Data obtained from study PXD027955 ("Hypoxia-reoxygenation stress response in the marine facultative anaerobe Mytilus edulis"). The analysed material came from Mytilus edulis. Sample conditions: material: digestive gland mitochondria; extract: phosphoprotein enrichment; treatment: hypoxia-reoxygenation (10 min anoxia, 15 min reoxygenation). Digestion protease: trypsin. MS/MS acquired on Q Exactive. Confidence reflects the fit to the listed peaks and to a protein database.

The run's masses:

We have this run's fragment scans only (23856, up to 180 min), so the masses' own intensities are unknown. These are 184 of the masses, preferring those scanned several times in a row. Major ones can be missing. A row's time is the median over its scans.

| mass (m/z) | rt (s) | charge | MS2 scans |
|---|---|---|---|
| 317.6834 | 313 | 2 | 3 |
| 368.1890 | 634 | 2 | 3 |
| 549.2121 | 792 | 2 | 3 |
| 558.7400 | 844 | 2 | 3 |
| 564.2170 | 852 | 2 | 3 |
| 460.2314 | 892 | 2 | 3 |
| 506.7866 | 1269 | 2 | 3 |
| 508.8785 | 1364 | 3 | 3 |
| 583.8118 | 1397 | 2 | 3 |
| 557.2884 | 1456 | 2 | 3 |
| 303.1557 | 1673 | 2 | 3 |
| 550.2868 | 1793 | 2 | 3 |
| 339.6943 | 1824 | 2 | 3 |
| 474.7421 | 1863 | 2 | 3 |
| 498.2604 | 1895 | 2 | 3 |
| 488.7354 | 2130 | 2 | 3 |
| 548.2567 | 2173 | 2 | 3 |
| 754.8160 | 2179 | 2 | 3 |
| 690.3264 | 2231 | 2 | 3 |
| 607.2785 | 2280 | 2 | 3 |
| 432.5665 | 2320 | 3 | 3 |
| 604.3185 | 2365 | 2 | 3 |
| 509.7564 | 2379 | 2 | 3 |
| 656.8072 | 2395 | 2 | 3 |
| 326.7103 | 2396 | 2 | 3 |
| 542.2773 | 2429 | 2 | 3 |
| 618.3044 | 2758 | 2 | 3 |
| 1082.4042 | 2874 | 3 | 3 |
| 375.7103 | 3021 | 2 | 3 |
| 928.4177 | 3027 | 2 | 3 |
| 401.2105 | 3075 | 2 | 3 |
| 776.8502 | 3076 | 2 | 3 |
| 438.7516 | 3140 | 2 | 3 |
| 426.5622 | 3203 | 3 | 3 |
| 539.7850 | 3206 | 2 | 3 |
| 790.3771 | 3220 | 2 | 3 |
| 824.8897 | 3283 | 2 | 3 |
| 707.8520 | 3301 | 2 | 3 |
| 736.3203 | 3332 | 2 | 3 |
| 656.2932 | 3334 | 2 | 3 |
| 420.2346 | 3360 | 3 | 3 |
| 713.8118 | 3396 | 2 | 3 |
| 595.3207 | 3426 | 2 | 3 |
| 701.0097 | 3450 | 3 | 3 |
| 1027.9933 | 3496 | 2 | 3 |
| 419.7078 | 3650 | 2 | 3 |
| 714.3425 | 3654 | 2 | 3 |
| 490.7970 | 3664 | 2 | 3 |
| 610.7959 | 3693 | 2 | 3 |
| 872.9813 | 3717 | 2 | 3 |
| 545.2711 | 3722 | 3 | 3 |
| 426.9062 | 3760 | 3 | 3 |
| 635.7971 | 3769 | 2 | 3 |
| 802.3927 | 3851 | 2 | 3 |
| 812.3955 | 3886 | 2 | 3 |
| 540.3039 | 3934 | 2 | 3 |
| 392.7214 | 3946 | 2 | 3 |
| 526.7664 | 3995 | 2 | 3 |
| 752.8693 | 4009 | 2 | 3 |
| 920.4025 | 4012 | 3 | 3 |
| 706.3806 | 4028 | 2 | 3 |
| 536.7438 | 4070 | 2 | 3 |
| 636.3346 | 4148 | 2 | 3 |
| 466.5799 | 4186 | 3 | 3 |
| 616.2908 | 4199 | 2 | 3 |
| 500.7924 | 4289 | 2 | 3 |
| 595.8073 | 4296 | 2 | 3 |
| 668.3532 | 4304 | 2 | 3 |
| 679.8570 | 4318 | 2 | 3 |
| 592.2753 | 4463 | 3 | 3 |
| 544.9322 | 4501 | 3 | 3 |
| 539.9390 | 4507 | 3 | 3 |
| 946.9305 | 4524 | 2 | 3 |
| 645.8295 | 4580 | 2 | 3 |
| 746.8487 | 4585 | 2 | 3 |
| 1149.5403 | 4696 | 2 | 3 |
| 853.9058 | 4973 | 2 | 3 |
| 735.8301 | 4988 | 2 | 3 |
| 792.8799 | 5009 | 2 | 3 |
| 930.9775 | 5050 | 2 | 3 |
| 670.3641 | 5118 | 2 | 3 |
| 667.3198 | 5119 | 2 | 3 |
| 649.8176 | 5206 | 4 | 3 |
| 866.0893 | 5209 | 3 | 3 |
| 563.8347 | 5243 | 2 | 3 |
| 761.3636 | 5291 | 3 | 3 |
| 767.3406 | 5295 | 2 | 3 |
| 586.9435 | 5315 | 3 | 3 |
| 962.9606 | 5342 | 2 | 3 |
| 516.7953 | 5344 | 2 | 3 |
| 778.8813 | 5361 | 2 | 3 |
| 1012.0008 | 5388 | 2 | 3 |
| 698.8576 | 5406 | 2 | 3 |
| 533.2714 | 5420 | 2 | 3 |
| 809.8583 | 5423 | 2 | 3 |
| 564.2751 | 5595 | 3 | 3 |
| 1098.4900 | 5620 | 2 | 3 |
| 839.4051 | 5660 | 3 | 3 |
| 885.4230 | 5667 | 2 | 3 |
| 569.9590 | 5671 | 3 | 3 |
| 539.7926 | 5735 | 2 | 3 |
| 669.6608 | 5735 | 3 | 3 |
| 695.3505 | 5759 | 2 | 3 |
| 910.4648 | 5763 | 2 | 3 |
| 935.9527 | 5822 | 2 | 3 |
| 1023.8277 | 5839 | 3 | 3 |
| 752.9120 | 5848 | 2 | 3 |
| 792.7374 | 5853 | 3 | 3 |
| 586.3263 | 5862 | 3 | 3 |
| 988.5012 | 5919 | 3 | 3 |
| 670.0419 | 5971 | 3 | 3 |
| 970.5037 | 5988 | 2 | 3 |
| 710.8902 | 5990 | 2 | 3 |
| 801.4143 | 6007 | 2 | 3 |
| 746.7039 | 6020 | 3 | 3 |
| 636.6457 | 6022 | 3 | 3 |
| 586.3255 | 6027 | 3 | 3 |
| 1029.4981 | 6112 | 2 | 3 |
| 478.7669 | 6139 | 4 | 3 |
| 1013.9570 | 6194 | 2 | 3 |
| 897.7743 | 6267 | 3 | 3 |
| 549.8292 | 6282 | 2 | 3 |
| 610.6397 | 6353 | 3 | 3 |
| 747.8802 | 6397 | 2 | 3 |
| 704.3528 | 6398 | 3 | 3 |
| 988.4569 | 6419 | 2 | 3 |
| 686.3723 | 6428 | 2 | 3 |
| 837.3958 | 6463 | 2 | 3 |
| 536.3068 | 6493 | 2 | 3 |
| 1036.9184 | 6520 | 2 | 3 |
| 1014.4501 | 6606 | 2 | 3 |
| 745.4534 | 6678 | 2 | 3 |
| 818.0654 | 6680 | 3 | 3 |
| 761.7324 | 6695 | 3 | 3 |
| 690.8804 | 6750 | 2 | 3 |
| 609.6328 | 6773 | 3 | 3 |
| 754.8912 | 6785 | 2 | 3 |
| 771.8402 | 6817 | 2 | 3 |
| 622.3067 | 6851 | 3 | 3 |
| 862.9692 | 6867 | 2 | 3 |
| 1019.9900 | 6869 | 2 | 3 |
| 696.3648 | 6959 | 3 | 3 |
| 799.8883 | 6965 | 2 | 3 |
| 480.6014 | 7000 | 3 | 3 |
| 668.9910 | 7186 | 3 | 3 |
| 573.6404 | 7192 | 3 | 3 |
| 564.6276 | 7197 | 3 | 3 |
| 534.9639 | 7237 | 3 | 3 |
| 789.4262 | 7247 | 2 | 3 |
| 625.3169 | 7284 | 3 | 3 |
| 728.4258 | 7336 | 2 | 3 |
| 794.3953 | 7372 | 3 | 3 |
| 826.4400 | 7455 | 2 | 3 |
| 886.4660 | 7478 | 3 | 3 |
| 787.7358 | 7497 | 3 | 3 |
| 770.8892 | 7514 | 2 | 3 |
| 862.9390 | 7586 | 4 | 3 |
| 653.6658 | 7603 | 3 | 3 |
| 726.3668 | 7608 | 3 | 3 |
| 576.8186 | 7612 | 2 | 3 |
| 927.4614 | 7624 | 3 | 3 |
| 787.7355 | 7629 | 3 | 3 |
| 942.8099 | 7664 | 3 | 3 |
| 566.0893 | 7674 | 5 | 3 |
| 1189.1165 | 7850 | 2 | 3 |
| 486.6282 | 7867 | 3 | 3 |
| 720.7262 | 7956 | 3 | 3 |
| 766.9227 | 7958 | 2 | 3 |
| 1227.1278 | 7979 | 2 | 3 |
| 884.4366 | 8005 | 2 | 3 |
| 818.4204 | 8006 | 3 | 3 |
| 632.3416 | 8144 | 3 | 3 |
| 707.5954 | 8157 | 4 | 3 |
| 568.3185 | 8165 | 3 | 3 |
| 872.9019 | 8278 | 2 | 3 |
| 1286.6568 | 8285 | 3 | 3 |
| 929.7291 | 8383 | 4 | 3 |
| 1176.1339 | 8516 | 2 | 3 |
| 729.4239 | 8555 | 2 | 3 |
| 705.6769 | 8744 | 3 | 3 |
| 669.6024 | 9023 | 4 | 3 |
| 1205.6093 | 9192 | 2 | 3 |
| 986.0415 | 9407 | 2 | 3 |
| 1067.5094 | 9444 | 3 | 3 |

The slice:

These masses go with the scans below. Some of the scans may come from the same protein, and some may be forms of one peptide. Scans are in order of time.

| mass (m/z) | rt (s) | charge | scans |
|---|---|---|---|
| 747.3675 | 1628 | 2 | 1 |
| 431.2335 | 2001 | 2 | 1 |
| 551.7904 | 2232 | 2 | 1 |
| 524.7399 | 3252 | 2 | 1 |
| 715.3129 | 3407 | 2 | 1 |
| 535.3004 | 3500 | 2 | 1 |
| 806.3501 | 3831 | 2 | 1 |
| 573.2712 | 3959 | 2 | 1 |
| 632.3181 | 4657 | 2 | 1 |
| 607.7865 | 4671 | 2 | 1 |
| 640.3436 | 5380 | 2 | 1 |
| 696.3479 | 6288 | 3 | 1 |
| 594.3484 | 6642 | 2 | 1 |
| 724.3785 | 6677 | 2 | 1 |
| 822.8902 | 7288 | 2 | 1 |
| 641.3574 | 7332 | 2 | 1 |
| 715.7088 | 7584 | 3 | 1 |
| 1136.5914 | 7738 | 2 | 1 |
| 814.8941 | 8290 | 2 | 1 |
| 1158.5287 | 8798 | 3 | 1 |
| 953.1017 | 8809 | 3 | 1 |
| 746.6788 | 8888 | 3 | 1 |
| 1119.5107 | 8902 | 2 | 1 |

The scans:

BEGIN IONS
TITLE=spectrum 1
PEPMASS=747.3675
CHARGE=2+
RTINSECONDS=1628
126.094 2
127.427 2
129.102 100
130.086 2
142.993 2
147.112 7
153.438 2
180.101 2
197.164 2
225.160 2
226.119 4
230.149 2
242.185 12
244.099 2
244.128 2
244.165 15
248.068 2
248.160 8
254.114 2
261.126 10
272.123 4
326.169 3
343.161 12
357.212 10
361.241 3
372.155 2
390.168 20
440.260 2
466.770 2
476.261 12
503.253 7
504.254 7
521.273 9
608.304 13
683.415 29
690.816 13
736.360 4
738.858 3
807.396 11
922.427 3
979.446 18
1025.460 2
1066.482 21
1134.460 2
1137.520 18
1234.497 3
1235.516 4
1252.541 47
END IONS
Putative peptide: LKDASGDAQSC[Carbamidomethyl]ITK (confidence 99%)
Protein: CD109 (MEDL_2887, A0A8S3PUP2)
Interpreted peaks: 147.112 y1, 248.160 y2, 361.241 y3, 521.273 y4, 608.304 y5, 736.360 y6, 807.396 y7, 922.427 y8, 979.446 y9, 1066.482 y10, 1137.520 y11, 1252.541 y12, 690.816 y13^2, 242.185 b2, 357.212 b3, 129.102 y1-H2O, 130.086 y1-NH3, 230.149 y2-H2O, 1235.516 y12-NH3, 225.160 b2-NH3, 738.858 p-NH3^2, 244.128 internal-KD, 248.068 internal-SC[Carbamidomethyl]

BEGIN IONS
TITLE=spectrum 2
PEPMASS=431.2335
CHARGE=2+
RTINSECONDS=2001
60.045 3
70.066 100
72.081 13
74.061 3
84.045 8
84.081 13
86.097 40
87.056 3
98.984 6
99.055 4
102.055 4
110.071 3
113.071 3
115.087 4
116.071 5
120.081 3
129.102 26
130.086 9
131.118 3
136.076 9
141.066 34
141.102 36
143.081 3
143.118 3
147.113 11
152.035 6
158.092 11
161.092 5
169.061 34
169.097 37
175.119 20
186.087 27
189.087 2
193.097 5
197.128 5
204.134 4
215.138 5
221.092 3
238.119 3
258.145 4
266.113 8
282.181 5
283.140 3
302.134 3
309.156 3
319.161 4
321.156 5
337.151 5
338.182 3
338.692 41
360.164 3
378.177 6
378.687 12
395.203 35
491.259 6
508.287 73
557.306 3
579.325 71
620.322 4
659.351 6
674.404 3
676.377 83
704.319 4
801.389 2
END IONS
Putative peptide: ANPALGYR (confidence 99%)
Protein: ATP1B (MEDL_63627, A0A8S3V676)
Interpreted peaks: 175.119 y1, 338.182 y2, 395.203 y3, 508.287 y4, 579.325 y5, 676.377 y6, 338.692 y6^2, 186.087 b2, 283.140 b3, 321.156 y2-NH3, 378.177 y3-NH3, 491.259 y4-NH3, 659.351 y6-NH3, 169.061 b2-NH3, 266.113 b3-NH3, 337.151 b4-NH3, 158.092 a2, 141.102 internal-PA-CO, 169.097 internal-PA, 193.097 internal-GY-CO, 221.092 internal-GY, 282.181 internal-PAL, 70.066 imm(P), 86.097 imm(L/I), 87.056 imm(N), 136.076 imm(Y)

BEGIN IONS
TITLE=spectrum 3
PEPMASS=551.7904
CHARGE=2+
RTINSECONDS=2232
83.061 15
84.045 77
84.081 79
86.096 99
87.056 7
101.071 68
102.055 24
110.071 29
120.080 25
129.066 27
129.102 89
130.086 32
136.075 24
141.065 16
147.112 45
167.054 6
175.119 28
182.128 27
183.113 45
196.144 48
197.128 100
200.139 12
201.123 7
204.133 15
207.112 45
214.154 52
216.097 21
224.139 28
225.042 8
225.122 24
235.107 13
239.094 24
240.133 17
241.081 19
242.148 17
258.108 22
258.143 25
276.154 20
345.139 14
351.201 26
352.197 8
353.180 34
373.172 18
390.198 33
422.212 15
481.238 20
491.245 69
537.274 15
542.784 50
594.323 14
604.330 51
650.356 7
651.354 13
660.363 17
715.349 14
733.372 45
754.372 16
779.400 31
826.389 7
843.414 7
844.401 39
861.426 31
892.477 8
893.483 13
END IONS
Putative peptide: QLQELTNEK (confidence 99%)
Protein: Vigilin (MEDL_42451, A0A8S3T7P4)
Interpreted peaks: 147.112 y1, 276.154 y2, 390.198 y3, 491.245 y4, 604.330 y5, 733.372 y6, 861.426 y7, 242.148 b2, 129.102 y1-H2O, 130.086 y1-NH3, 258.143 y2-H2O, 373.172 y3-NH3, 843.414 y7-H2O, 844.401 y7-NH3, 422.212 y7-H2O^2, 224.139 b2-H2O, 225.122 b2-NH3, 352.197 b3-H2O, 353.180 b3-NH3, 481.238 b4-H2O, 594.323 b5-H2O, 101.071 a1, 214.154 a2, 542.784 p-H2O^2, 216.097 internal-TN, 258.108 internal-QE, 345.139 internal-TNE, 84.045 imm(E-H2O), 84.081 imm(K-NH3), 86.096 imm(L/I), 87.056 imm(N), 102.055 imm(E)

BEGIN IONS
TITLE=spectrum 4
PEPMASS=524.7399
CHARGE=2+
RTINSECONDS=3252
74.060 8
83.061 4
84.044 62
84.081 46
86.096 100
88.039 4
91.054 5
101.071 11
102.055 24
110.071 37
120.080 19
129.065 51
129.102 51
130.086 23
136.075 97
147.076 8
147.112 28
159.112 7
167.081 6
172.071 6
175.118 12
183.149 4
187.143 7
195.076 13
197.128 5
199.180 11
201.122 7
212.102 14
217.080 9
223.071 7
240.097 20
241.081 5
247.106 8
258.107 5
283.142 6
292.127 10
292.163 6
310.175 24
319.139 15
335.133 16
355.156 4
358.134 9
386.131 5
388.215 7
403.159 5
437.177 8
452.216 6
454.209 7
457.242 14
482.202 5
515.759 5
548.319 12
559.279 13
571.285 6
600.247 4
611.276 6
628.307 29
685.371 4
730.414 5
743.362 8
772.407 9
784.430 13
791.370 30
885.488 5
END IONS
Putative peptide: EQYGNFYK (confidence 99%)
Protein: VIL1 (MEDL_37850, A0A8S3SZZ0)
Interpreted peaks: 147.112 y1, 310.175 y2, 457.242 y3, 571.285 y4, 628.307 y5, 791.370 y6, 258.107 b2, 129.102 y1-H2O, 130.086 y1-NH3, 292.163 y2-H2O, 611.276 y5-NH3, 240.097 b2-H2O, 241.081 b2-NH3, 403.159 b3-H2O, 102.055 a1, 319.139 internal-GNF, 335.133 internal-YGN, 482.202 internal-YGNF, 84.044 imm(E-H2O), 84.081 imm(K-NH3), 101.071 imm(Q), 120.080 imm(F), 136.075 imm(Y)

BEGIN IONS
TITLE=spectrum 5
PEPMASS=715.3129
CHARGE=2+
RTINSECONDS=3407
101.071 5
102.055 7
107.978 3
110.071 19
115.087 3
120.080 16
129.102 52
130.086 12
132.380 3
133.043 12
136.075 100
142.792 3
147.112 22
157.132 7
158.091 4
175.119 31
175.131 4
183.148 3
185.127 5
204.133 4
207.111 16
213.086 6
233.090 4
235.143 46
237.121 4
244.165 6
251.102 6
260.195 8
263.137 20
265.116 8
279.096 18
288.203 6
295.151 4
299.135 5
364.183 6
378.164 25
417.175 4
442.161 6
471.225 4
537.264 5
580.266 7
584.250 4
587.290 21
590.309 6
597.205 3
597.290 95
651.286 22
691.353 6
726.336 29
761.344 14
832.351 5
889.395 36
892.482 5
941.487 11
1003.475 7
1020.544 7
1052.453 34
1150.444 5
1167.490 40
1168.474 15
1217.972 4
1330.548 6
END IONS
Putative peptide: VYDYYEPGMHR (confidence 99%)
Protein: CD109 (MEDL_2887, A0A8S3PUP2)
Interpreted peaks: 175.119 y1, 597.290 y5, 726.336 y6, 889.395 y7, 1052.453 y8, 1167.490 y9, 584.250 y9^2, 1330.548 y10, 263.137 b2, 378.164 b3, 158.091 y1-NH3, 295.151 y2-NH3, 580.266 y5-NH3, 1150.444 y9-NH3, 235.143 a2, 251.102 internal-YD-CO, 279.096 internal-YD, 442.161 internal-YDY, 102.055 imm(E), 110.071 imm(H), 136.075 imm(Y)

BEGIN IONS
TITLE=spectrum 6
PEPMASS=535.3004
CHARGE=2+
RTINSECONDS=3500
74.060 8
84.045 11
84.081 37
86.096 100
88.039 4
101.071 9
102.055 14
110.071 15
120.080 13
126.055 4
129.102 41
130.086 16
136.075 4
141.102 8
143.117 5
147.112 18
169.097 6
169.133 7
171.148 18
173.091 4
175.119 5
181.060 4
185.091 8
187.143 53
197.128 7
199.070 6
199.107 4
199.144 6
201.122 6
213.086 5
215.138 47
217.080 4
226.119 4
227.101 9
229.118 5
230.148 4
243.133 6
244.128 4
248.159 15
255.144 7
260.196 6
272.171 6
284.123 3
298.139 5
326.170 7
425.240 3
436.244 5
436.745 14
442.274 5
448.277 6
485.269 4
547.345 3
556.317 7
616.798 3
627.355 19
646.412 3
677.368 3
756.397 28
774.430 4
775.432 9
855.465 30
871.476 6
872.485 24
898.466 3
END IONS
Putative peptide: TLVEANGLPR (confidence 90%)
Protein: CTNND2 (MEDL_69376, A0A8S3VNP9)
Interpreted peaks: 175.119 y1, 272.171 y2, 442.274 y4, 556.317 y5, 627.355 y6, 756.397 y7, 855.465 y8, 215.138 b2, 255.144 y2-NH3, 197.128 b2-H2O, 425.240 b4-H2O, 74.060 a1, 187.143 a2, 201.122 internal-VE-CO, 229.118 internal-VE, 84.045 imm(E-H2O), 86.096 imm(L/I), 102.055 imm(E)

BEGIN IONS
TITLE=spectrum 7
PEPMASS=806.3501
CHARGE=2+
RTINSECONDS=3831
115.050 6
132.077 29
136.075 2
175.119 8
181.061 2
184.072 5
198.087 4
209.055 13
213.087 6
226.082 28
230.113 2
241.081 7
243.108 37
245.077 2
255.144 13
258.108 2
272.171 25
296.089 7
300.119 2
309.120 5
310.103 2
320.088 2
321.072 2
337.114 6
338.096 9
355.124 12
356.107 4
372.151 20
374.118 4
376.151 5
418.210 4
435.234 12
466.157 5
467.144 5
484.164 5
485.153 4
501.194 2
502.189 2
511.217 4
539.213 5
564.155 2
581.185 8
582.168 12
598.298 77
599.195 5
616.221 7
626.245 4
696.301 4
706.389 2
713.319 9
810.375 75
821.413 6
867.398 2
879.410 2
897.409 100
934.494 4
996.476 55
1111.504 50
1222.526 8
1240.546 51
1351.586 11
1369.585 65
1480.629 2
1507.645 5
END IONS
Putative peptide: NQEEDVSPDYYPR (confidence 75%)
Interpreted peaks: 175.119 y1, 272.171 y2, 435.234 y3, 598.298 y4, 713.319 y5, 810.375 y6, 897.409 y7, 996.476 y8, 1111.504 y9, 1240.546 y10, 1369.585 y11, 243.108 b2, 372.151 b3, 501.194 b4, 616.221 b5, 255.144 y2-NH3, 418.210 y3-NH3, 696.301 y5-NH3, 1222.526 y10-H2O, 1351.586 y11-H2O, 1480.629 y12-NH3, 226.082 b2-NH3, 355.124 b3-NH3, 484.164 b4-NH3, 599.195 b5-NH3, 213.087 internal-PD, 230.113 internal-QE-CO, 245.077 internal-ED, 258.108 internal-QE, 300.119 internal-SPD, 356.107 internal-EED-H2O, 374.118 internal-EED, 376.151 internal-PDY, 539.213 internal-PDYY, 136.075 imm(Y)

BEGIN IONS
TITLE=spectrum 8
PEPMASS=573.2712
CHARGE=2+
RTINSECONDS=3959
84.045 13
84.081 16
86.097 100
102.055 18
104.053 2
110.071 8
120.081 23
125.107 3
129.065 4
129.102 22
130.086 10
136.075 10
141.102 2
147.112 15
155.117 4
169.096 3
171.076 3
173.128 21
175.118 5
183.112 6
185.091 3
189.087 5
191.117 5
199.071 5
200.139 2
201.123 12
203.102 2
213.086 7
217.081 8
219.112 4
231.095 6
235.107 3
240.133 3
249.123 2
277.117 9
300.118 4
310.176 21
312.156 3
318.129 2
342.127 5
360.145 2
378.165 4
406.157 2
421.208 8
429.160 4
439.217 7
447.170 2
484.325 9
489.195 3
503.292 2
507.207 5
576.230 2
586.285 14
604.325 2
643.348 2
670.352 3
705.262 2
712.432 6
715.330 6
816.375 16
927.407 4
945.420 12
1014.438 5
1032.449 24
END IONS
Putative peptide: LSETEFEYK (confidence 99%)
Protein: CD109 (MEDL_2887, A0A8S3PUP2)
Interpreted peaks: 147.112 y1, 310.176 y2, 439.217 y3, 586.285 y4, 715.330 y5, 816.375 y6, 945.420 y7, 1032.449 y8, 201.123 b2, 129.102 y1-H2O, 130.086 y1-NH3, 421.208 y3-H2O, 927.407 y7-H2O, 1014.438 y8-H2O, 183.112 b2-H2O, 312.156 b3-H2O, 173.128 a2, 189.087 internal-SE-CO, 199.071 internal-SE-H2O, 203.102 internal-ET-CO, 213.086 internal-ET-H2O, 217.081 internal-SE, 231.095 internal-ET, 249.123 internal-EF-CO, 277.117 internal-EF, 300.118 internal-SET-H2O, 318.129 internal-SET, 378.165 internal-TEF, 406.157 internal-EFE, 447.170 internal-SETE, 507.207 internal-ETEF, 84.045 imm(E-H2O), 84.081 imm(K-NH3), 86.097 imm(L/I), 102.055 imm(E), 120.081 imm(F), 136.075 imm(Y)

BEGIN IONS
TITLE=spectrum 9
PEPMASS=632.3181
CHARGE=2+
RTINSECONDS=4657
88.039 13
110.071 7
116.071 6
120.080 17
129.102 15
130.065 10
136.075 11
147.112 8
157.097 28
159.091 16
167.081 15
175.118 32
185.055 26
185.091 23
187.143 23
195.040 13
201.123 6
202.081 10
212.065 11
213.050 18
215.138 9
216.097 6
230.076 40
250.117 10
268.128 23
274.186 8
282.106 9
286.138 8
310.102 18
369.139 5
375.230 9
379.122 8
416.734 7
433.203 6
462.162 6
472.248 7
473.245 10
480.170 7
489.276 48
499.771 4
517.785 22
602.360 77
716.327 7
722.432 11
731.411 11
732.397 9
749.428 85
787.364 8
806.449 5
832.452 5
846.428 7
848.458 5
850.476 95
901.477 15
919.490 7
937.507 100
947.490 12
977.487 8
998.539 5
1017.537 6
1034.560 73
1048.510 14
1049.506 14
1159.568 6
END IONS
Putative peptide: DNPSTFINTVR (confidence 99%)
Protein: CD109 (MEDL_2887, A0A8S3PUP2)
Interpreted peaks: 175.118 y1, 274.186 y2, 375.230 y3, 489.276 y4, 602.360 y5, 749.428 y6, 850.476 y7, 937.507 y8, 1034.560 y9, 517.785 y9^2, 230.076 b2, 472.248 y4-NH3, 731.411 y6-H2O, 732.397 y6-NH3, 416.734 y7-H2O^2, 919.490 y8-H2O, 1017.537 y9-NH3, 212.065 b2-H2O, 213.050 b2-NH3, 310.102 b3-NH3, 88.039 a1, 202.081 a2, 157.097 internal-PS-CO, 167.081 internal-PS-H2O, 185.091 internal-PS, 201.123 internal-TV, 216.097 internal-NT, 268.128 internal-PST-H2O, 286.138 internal-PST, 433.203 internal-PSTF, 120.080 imm(F)

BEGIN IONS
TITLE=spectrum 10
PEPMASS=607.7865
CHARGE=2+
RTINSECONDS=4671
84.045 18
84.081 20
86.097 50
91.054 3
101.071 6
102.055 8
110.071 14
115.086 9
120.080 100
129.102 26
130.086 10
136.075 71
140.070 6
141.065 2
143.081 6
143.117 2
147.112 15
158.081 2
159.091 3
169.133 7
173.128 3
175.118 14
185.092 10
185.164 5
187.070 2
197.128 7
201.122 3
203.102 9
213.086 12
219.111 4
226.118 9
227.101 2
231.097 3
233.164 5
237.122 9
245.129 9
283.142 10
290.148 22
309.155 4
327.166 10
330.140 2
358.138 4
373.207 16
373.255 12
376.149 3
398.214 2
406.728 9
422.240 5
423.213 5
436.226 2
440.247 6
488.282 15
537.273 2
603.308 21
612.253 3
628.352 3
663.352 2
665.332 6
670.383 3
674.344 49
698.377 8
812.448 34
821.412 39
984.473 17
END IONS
Putative peptide: ETYFADDVVR (confidence 99%)
Protein: CD109 (MEDL_2887, A0A8S3PUP2)
Interpreted peaks: 175.118 y1, 373.255 y3, 488.282 y4, 603.308 y5, 674.344 y6, 821.412 y7, 984.473 y8, 231.097 b2, 213.086 b2-H2O, 376.149 b3-H2O, 102.055 a1, 203.102 a2, 187.070 internal-AD, 219.111 internal-FA, 84.045 imm(E-H2O), 120.080 imm(F), 136.075 imm(Y)

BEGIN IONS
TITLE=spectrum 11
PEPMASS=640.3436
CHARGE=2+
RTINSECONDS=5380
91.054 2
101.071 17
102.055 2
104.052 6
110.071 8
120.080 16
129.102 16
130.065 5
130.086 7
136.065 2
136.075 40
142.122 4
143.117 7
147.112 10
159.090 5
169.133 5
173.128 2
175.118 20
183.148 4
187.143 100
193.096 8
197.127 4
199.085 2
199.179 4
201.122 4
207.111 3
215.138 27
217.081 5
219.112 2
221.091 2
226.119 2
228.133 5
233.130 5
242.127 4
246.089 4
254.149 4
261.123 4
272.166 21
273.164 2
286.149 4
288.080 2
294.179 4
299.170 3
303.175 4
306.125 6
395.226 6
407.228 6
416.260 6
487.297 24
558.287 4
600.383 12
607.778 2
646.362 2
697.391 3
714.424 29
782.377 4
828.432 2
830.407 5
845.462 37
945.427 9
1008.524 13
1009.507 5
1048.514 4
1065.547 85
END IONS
Putative peptide: TLGYMNIALQR (confidence 99%)
Protein: CD109 (MEDL_2887, A0A8S3PUP2)
Interpreted peaks: 175.118 y1, 303.175 y2, 416.260 y3, 487.297 y4, 600.383 y5, 714.424 y6, 845.462 y7, 1008.524 y8, 1065.547 y9, 215.138 b2, 286.149 y2-NH3, 697.391 y6-NH3, 828.432 y7-NH3, 1048.514 y9-NH3, 197.127 b2-H2O, 254.149 b3-H2O, 187.143 a2, 193.096 internal-GY-CO, 221.091 internal-GY, 228.133 internal-NI, 246.089 internal-MN, 299.170 internal-NIA, 101.071 imm(Q), 104.052 imm(M), 136.075 imm(Y)

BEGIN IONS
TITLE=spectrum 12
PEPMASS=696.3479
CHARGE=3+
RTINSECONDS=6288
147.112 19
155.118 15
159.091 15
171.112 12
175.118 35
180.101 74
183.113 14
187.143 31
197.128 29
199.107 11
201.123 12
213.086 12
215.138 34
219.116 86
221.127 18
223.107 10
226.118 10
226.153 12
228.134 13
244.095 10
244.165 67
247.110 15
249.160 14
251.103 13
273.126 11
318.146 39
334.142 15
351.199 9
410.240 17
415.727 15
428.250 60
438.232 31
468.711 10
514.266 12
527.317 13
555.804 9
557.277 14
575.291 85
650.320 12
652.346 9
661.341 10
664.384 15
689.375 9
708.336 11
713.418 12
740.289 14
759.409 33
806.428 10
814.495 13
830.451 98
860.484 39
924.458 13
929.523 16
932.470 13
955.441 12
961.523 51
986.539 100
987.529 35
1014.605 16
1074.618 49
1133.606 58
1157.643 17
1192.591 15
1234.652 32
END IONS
Putative peptide: M[Oxidation]VSYENLTFGVAAIHSGFK (confidence 99%)
Protein: 2-methoxy-6-polyprenyl-1,4-benzoquinol methylase, mitochondrial (MEDL_4631, A0A8S3PZL6)
Interpreted peaks: 147.112 y1, 351.199 y3, 438.232 y4, 575.291 y5, 759.409 y7, 830.451 y8, 415.727 y8^2, 929.523 y9, 986.539 y10, 1133.606 y11, 1234.652 y12, 247.110 b2, 334.142 b3, 740.289 b6, 557.277 y5-H2O, 183.113 b2-CH4SO, 219.116 a2, 228.134 internal-GVA

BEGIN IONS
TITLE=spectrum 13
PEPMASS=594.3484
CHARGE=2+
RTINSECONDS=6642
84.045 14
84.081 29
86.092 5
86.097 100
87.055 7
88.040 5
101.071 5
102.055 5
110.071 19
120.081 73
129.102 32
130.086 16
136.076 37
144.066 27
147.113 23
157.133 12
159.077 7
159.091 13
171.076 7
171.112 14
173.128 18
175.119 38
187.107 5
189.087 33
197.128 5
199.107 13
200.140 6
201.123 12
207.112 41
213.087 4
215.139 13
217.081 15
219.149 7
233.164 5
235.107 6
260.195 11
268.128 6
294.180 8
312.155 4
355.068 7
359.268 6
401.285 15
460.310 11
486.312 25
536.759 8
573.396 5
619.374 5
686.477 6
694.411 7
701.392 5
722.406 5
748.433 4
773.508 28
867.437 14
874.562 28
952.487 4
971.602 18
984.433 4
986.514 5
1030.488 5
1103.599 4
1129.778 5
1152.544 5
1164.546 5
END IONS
Putative peptide: DTPTSLLTVLK (confidence 99%)
Protein: Gephyrin (MEDL_69164, A0A8S3VL79)
Interpreted peaks: 147.113 y1, 260.195 y2, 359.268 y3, 460.310 y4, 573.396 y5, 686.477 y6, 773.508 y7, 874.562 y8, 971.602 y9, 486.312 y9^2, 217.081 b2, 129.102 y1-H2O, 130.086 y1-NH3, 88.040 a1, 189.087 a2, 84.081 imm(K-NH3), 86.097 imm(L/I)

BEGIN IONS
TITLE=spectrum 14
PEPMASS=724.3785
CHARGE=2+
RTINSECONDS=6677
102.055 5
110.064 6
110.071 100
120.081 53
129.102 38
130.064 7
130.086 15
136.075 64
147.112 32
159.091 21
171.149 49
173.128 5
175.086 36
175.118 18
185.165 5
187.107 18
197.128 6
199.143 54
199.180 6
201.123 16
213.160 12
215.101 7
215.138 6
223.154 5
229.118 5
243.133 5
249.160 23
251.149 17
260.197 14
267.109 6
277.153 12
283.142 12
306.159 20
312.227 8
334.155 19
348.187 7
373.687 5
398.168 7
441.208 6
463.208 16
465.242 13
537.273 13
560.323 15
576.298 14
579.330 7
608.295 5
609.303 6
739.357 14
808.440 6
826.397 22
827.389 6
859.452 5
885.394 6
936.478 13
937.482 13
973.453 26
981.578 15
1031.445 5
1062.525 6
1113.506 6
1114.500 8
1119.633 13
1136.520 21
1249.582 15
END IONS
Putative peptide: VVLYFSYLDNSK (confidence 99%)
Protein: CD109 (MEDL_2887, A0A8S3PUP2)
Interpreted peaks: 147.112 y1, 348.187 y3, 463.208 y4, 576.298 y5, 739.357 y6, 826.397 y7, 973.453 y8, 1136.520 y9, 199.143 b2, 312.227 b3, 129.102 y1-H2O, 130.086 y1-NH3, 171.149 a2, 398.168 internal-YFS, 120.081 imm(F), 136.075 imm(Y)

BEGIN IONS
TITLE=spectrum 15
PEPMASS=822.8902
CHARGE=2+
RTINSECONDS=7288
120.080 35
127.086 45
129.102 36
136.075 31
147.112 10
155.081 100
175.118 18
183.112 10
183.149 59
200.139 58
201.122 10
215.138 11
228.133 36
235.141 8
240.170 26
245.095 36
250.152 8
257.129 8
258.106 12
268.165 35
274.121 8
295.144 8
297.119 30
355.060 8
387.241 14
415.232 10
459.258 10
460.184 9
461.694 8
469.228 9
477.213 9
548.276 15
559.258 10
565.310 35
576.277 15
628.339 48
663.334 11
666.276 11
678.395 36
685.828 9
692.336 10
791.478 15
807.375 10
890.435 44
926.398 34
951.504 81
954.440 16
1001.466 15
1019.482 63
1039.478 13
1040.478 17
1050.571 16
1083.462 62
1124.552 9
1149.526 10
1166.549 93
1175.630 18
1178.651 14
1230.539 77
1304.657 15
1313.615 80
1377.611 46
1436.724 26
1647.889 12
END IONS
Putative peptide: GPIFFEFDM[Oxidation]EQIR (confidence 99%)
Protein: CD109 (MEDL_2887, A0A8S3PUP2)
Interpreted peaks: 175.118 y1, 692.336 y5, 954.440 y7, 1083.462 y8, 1230.539 y9, 1377.611 y10, 155.081 b2, 268.165 b3, 415.232 b4, 628.339 y5-CH4SO, 890.435 y7-CH4SO, 1019.482 y8-CH4SO, 1166.549 y9-CH4SO, 1313.615 y10-CH4SO, 250.152 b3-H2O, 127.086 a2, 240.170 a3, 387.241 a4, 120.080 imm(F)

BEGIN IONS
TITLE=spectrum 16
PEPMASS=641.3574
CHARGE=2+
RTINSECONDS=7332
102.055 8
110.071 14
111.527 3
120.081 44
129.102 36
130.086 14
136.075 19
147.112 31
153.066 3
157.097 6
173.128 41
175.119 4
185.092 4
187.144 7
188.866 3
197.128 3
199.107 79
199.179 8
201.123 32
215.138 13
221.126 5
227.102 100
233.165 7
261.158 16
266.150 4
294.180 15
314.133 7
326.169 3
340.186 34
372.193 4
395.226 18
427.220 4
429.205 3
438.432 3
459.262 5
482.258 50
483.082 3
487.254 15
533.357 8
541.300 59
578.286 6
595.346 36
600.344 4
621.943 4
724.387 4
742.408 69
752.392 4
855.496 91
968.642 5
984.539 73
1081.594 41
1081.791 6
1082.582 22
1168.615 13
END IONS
Putative peptide: ISPELFLSTFK (confidence 99%)
Protein: Protein unc-93 homolog A,UNC93-like protein (MEDL_1108, A0A8S3PS14)
Interpreted peaks: 147.112 y1, 294.180 y2, 395.226 y3, 482.258 y4, 595.346 y5, 742.408 y6, 855.496 y7, 984.539 y8, 1081.594 y9, 541.300 y9^2, 1168.615 y10, 201.123 b2, 427.220 b4, 129.102 y1-H2O, 130.086 y1-NH3, 173.128 a2, 157.097 internal-SP-CO, 185.092 internal-SP, 199.107 internal-PE-CO, 227.102 internal-PE, 233.165 internal-LF-CO, 261.158 internal-LF, 314.133 internal-SPE, 340.186 internal-PEL, 487.254 internal-PELF, 102.055 imm(E), 120.081 imm(F)

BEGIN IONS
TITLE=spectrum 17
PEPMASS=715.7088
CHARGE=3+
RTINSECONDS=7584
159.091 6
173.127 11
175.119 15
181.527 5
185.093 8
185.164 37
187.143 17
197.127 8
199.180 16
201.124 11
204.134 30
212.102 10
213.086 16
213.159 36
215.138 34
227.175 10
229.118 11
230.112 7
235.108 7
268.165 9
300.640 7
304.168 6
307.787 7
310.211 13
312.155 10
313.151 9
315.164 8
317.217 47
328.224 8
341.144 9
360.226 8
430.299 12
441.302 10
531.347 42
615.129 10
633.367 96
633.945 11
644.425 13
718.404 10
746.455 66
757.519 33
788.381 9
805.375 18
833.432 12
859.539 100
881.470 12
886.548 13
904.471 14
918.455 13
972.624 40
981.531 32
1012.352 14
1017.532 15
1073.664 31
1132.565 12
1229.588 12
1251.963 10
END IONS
Putative peptide: VIFPSQDDDNQELITIIGK (confidence 99%)
Protein: Vigilin (MEDL_42451, A0A8S3T7P4)
Interpreted peaks: 204.134 y2, 317.217 y3, 430.299 y4, 531.347 y5, 644.425 y6, 757.519 y7, 886.548 y8, 213.159 b2, 360.226 b3, 185.164 a2, 310.211 internal-LIT-H2O, 313.151 internal-PSQ, 328.224 internal-LIT, 441.302 internal-LITI

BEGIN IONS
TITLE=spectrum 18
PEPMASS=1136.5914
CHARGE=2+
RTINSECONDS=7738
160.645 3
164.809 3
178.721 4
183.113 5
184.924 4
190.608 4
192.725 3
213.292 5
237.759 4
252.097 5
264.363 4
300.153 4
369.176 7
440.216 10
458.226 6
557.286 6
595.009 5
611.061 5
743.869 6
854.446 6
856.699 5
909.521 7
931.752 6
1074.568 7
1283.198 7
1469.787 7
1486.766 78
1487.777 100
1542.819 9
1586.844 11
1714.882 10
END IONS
Putative peptide: ETGVAVEVPSLDDNIETITLR selected as M+1 (confidence 60%)
Protein: Vigilin (MEDL_42451, A0A8S3T7P4), if the peptide is right
Interpreted peaks: 1074.568 y9, 1486.766 y13, 1714.882 y15, 458.226 b5, 557.286 b6, 369.176 b4-H2O, 440.216 b5-H2O, 300.153 internal-AVE, 1487.777 y13 isotope

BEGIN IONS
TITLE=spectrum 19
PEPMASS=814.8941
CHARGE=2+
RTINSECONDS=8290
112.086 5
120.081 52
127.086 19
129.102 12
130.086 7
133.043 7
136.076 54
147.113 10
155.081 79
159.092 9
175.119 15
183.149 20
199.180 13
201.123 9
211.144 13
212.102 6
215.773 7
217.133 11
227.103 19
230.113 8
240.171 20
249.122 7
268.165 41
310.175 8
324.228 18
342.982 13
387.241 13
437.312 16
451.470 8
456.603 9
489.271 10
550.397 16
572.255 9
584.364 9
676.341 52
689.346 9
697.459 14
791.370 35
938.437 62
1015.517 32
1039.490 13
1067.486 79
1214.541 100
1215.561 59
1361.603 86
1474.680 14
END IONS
Compared with scan 15, this peptide measures about 15.99 Da lighter. Recurring here: that scan's b2, b3 and y1. Moved by the same mass: that scan's y5 to 676.341, y7 to 938.437, y8 to 1067.486, y9 to 1214.541, y10 to 1361.603.
Putative peptide: GPIFFEFDMEQIR (confidence 99%)
Protein: CD109 (MEDL_2887, A0A8S3PUP2)
Interpreted peaks: 175.119 y1, 676.341 y5, 791.370 y6, 938.437 y7, 1067.486 y8, 1214.541 y9, 1361.603 y10, 1474.680 y11, 155.081 b2, 268.165 b3, 127.086 a2, 240.171 a3, 183.149 internal-PI-CO, 211.144 internal-PI, 112.086 imm(R-NH3), 120.081 imm(F)

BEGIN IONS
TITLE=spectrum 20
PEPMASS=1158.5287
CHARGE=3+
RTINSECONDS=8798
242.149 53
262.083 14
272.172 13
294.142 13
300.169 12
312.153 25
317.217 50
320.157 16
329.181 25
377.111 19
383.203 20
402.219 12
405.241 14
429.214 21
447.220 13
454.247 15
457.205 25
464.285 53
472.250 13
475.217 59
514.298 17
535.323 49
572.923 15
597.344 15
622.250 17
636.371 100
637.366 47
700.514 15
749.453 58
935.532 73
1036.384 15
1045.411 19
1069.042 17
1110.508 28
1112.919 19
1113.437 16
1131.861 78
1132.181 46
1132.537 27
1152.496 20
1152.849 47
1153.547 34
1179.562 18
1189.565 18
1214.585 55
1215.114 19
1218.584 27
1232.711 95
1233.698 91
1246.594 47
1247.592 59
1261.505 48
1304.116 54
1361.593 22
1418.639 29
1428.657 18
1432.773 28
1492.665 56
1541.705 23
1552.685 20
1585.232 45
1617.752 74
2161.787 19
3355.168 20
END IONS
Putative peptide: QLSYM[Oxidation]NDDGSFSM[Oxidation]FRDDEAPSIWLTAFVAK (confidence 90%)
Protein: CD109 (MEDL_2887, A0A8S3PUP2)
Interpreted peaks: 317.217 y3, 464.285 y4, 535.323 y5, 636.371 y6, 749.453 y7, 935.532 y8, 1432.773 y13, 242.149 b2, 329.181 b3, 312.153 b3-NH3, 475.217 b4-NH3, 622.250 b5-NH3, 1112.919 b19-NH3^2, 1261.505 b22-NH3^2, 1152.849 p-NH3^3, 320.157 internal-TAF, 377.111 internal-M[Oxidation]ND, 514.298 internal-IWLT

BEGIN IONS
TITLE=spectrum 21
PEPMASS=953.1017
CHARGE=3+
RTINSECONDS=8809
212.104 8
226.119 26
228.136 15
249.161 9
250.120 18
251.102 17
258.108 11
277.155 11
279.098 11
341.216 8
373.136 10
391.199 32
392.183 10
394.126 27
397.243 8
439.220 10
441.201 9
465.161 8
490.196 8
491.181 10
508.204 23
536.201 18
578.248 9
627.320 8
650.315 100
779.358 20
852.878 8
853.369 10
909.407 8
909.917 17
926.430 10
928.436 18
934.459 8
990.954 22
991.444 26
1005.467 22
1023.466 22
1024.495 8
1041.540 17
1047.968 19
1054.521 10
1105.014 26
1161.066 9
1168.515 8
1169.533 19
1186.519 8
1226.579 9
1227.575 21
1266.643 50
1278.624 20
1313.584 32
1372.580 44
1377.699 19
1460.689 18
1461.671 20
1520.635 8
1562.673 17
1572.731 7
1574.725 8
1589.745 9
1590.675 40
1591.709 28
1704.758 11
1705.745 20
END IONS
Putative peptide: AADDYLLNYLDEFSGDKFEPNYEK selected as M+1 (confidence 98%)
Protein: TLDc domain-containing protein (MEDL_64885, A0A8S3V5Q3)
Interpreted peaks: 439.220 y3, 650.315 y5, 779.358 y6, 926.430 y7, 1054.521 y8, 1169.533 y9, 1226.579 y10, 1313.584 y11, 1460.689 y12, 1704.758 y14, 852.878 y14^2, 909.407 y15^2, 990.954 y16^2, 1047.968 y17^2, 1161.066 y19^2, 258.108 b3, 373.136 b4, 536.201 b5, 508.204 a5, 341.216 internal-LLN, 391.199 internal-LNY, 392.183 internal-DYL, 394.126 internal-DDY, 465.161 internal-ADDY, 1227.575 y10 isotope

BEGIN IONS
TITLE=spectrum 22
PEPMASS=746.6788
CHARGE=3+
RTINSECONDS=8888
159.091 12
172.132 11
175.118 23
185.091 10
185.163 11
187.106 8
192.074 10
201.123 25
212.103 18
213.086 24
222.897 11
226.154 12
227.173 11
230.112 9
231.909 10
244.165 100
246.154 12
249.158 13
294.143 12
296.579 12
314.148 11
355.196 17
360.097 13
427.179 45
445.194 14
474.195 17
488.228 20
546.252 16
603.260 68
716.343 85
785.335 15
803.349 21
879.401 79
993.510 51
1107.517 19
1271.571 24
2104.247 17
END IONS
Putative peptide: ETVDFQTFYDLYLDDEPK (confidence 90%)
Protein: CD109 (MEDL_2887, A0A8S3PUP2)
Interpreted peaks: 244.165 y2, 187.106 y3^2, 488.228 y4, 603.260 y5, 716.343 y6, 879.401 y7, 1107.517 y9, 445.194 b4, 226.154 y2-H2O, 355.196 y3-H2O, 213.086 b2-H2O, 427.179 b4-H2O, 803.349 b7-H2O, 201.123 internal-TV, 212.103 internal-QT-H2O, 230.112 internal-QT

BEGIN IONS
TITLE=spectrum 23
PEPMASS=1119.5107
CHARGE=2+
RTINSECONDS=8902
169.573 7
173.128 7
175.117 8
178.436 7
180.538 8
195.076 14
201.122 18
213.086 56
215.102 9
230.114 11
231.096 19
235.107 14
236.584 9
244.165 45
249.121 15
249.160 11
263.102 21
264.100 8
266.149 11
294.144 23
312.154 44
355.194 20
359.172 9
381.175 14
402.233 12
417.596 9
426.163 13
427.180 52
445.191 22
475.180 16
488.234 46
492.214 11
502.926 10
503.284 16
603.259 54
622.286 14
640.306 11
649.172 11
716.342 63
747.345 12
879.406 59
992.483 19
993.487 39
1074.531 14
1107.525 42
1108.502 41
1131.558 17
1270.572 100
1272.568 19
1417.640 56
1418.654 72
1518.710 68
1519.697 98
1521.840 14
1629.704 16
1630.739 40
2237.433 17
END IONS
The same neutral mass as scan 22, at another charge and at about the same time. The peaks in common include scan 22's b4, y2, y4, y5, y6, y7 and y9.
Putative peptide: ETVDFQTFYDLYLDDEPK (confidence 99%)
Protein: CD109 (MEDL_2887, A0A8S3PUP2)
Interpreted peaks: 244.165 y2, 488.234 y4, 603.259 y5, 716.342 y6, 879.406 y7, 992.483 y8, 1107.525 y9, 1270.572 y10, 1417.640 y11, 231.096 b2, 445.191 b4, 355.194 y3-H2O, 213.086 b2-H2O, 312.154 b3-H2O, 427.180 b4-H2O, 173.128 internal-TV-CO, 201.122 internal-TV, 215.102 internal-VD, 230.114 internal-QT, 235.107 internal-DF-CO, 249.121 internal-TF, 263.102 internal-DF, 426.163 internal-FYD, 1418.654 y11 isotope

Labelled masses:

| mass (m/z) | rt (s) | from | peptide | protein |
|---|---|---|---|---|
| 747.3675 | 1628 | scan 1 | LKDASGDAQSC[Carbamidomethyl]ITK | CD109 (A0A8S3PUP2) |
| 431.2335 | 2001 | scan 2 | ANPALGYR | ATP1B (A0A8S3V676) |
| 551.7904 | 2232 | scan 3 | QLQELTNEK | Vigilin (A0A8S3T7P4) |
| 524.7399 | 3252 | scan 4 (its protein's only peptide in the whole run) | EQYGNFYK | VIL1 (A0A8S3SZZ0) (rests on one peptide) |
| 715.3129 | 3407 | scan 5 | VYDYYEPGMHR | CD109 (A0A8S3PUP2) |
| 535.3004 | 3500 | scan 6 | TLVEANGLPR | CTNND2 (A0A8S3VNP9) |
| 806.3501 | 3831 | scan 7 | NQEEDVSPDYYPR (uncertain) | - |
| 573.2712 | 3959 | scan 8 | LSETEFEYK | CD109 (A0A8S3PUP2) |
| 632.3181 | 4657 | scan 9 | DNPSTFINTVR | CD109 (A0A8S3PUP2) |
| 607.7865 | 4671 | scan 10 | ETYFADDVVR | CD109 (A0A8S3PUP2) |
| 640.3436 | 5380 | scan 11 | TLGYMNIALQR | CD109 (A0A8S3PUP2) |
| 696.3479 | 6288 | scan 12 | M[Oxidation]VSYENLTFGVAAIHSGFK | 2-methoxy-6-polyprenyl-1,4-benzoquinol methylase, mitochondrial (A0A8S3PZL6) |
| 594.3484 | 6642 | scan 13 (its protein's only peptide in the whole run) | DTPTSLLTVLK | Gephyrin (A0A8S3VL79) (rests on one peptide) |
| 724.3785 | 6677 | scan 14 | VVLYFSYLDNSK | CD109 (A0A8S3PUP2) |
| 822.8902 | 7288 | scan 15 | GPIFFEFDM[Oxidation]EQIR | CD109 (A0A8S3PUP2) |
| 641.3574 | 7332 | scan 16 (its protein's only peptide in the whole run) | ISPELFLSTFK | Protein unc-93 homolog A,UNC93-like protein (A0A8S3PS14) (rests on one peptide) |
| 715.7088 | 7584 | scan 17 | VIFPSQDDDNQELITIIGK | Vigilin (A0A8S3T7P4) |
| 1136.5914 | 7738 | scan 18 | ETGVAVEVPSLDDNIETITLR selected as M+1 (uncertain) | Vigilin (A0A8S3T7P4), if the peptide is right |
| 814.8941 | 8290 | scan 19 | GPIFFEFDMEQIR | CD109 (A0A8S3PUP2) |
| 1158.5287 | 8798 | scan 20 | QLSYM[Oxidation]NDDGSFSM[Oxidation]FRDDEAPSIWLTAFVAK | CD109 (A0A8S3PUP2) |
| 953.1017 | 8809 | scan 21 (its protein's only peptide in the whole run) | AADDYLLNYLDEFSGDKFEPNYEK selected as M+1 | TLDc domain-containing protein (A0A8S3V5Q3) (rests on one peptide) |
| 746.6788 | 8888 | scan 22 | ETVDFQTFYDLYLDDEPK | CD109 (A0A8S3PUP2) |
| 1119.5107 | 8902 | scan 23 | ETVDFQTFYDLYLDDEPK | CD109 (A0A8S3PUP2) |

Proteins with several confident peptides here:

- Scans 1, 5, 8, 9, 10, 11, 14, 15, 19, 20, 22 and 23: 10 peptides of CD109 (MEDL_2887, A0A8S3PUP2). These scans cover residues 322-334, 655-663, 1010-1050, 1130-1143, 1198-1218, 1370-1387, 1455-1466 and 1490-1500 of its 1558 residues.
- Scans 3 and 17: 2 peptides of Vigilin (MEDL_42451, A0A8S3T7P4). These scans cover residues 657-665 and 703-721 of its 1156 residues. Scan 18 may belong here too.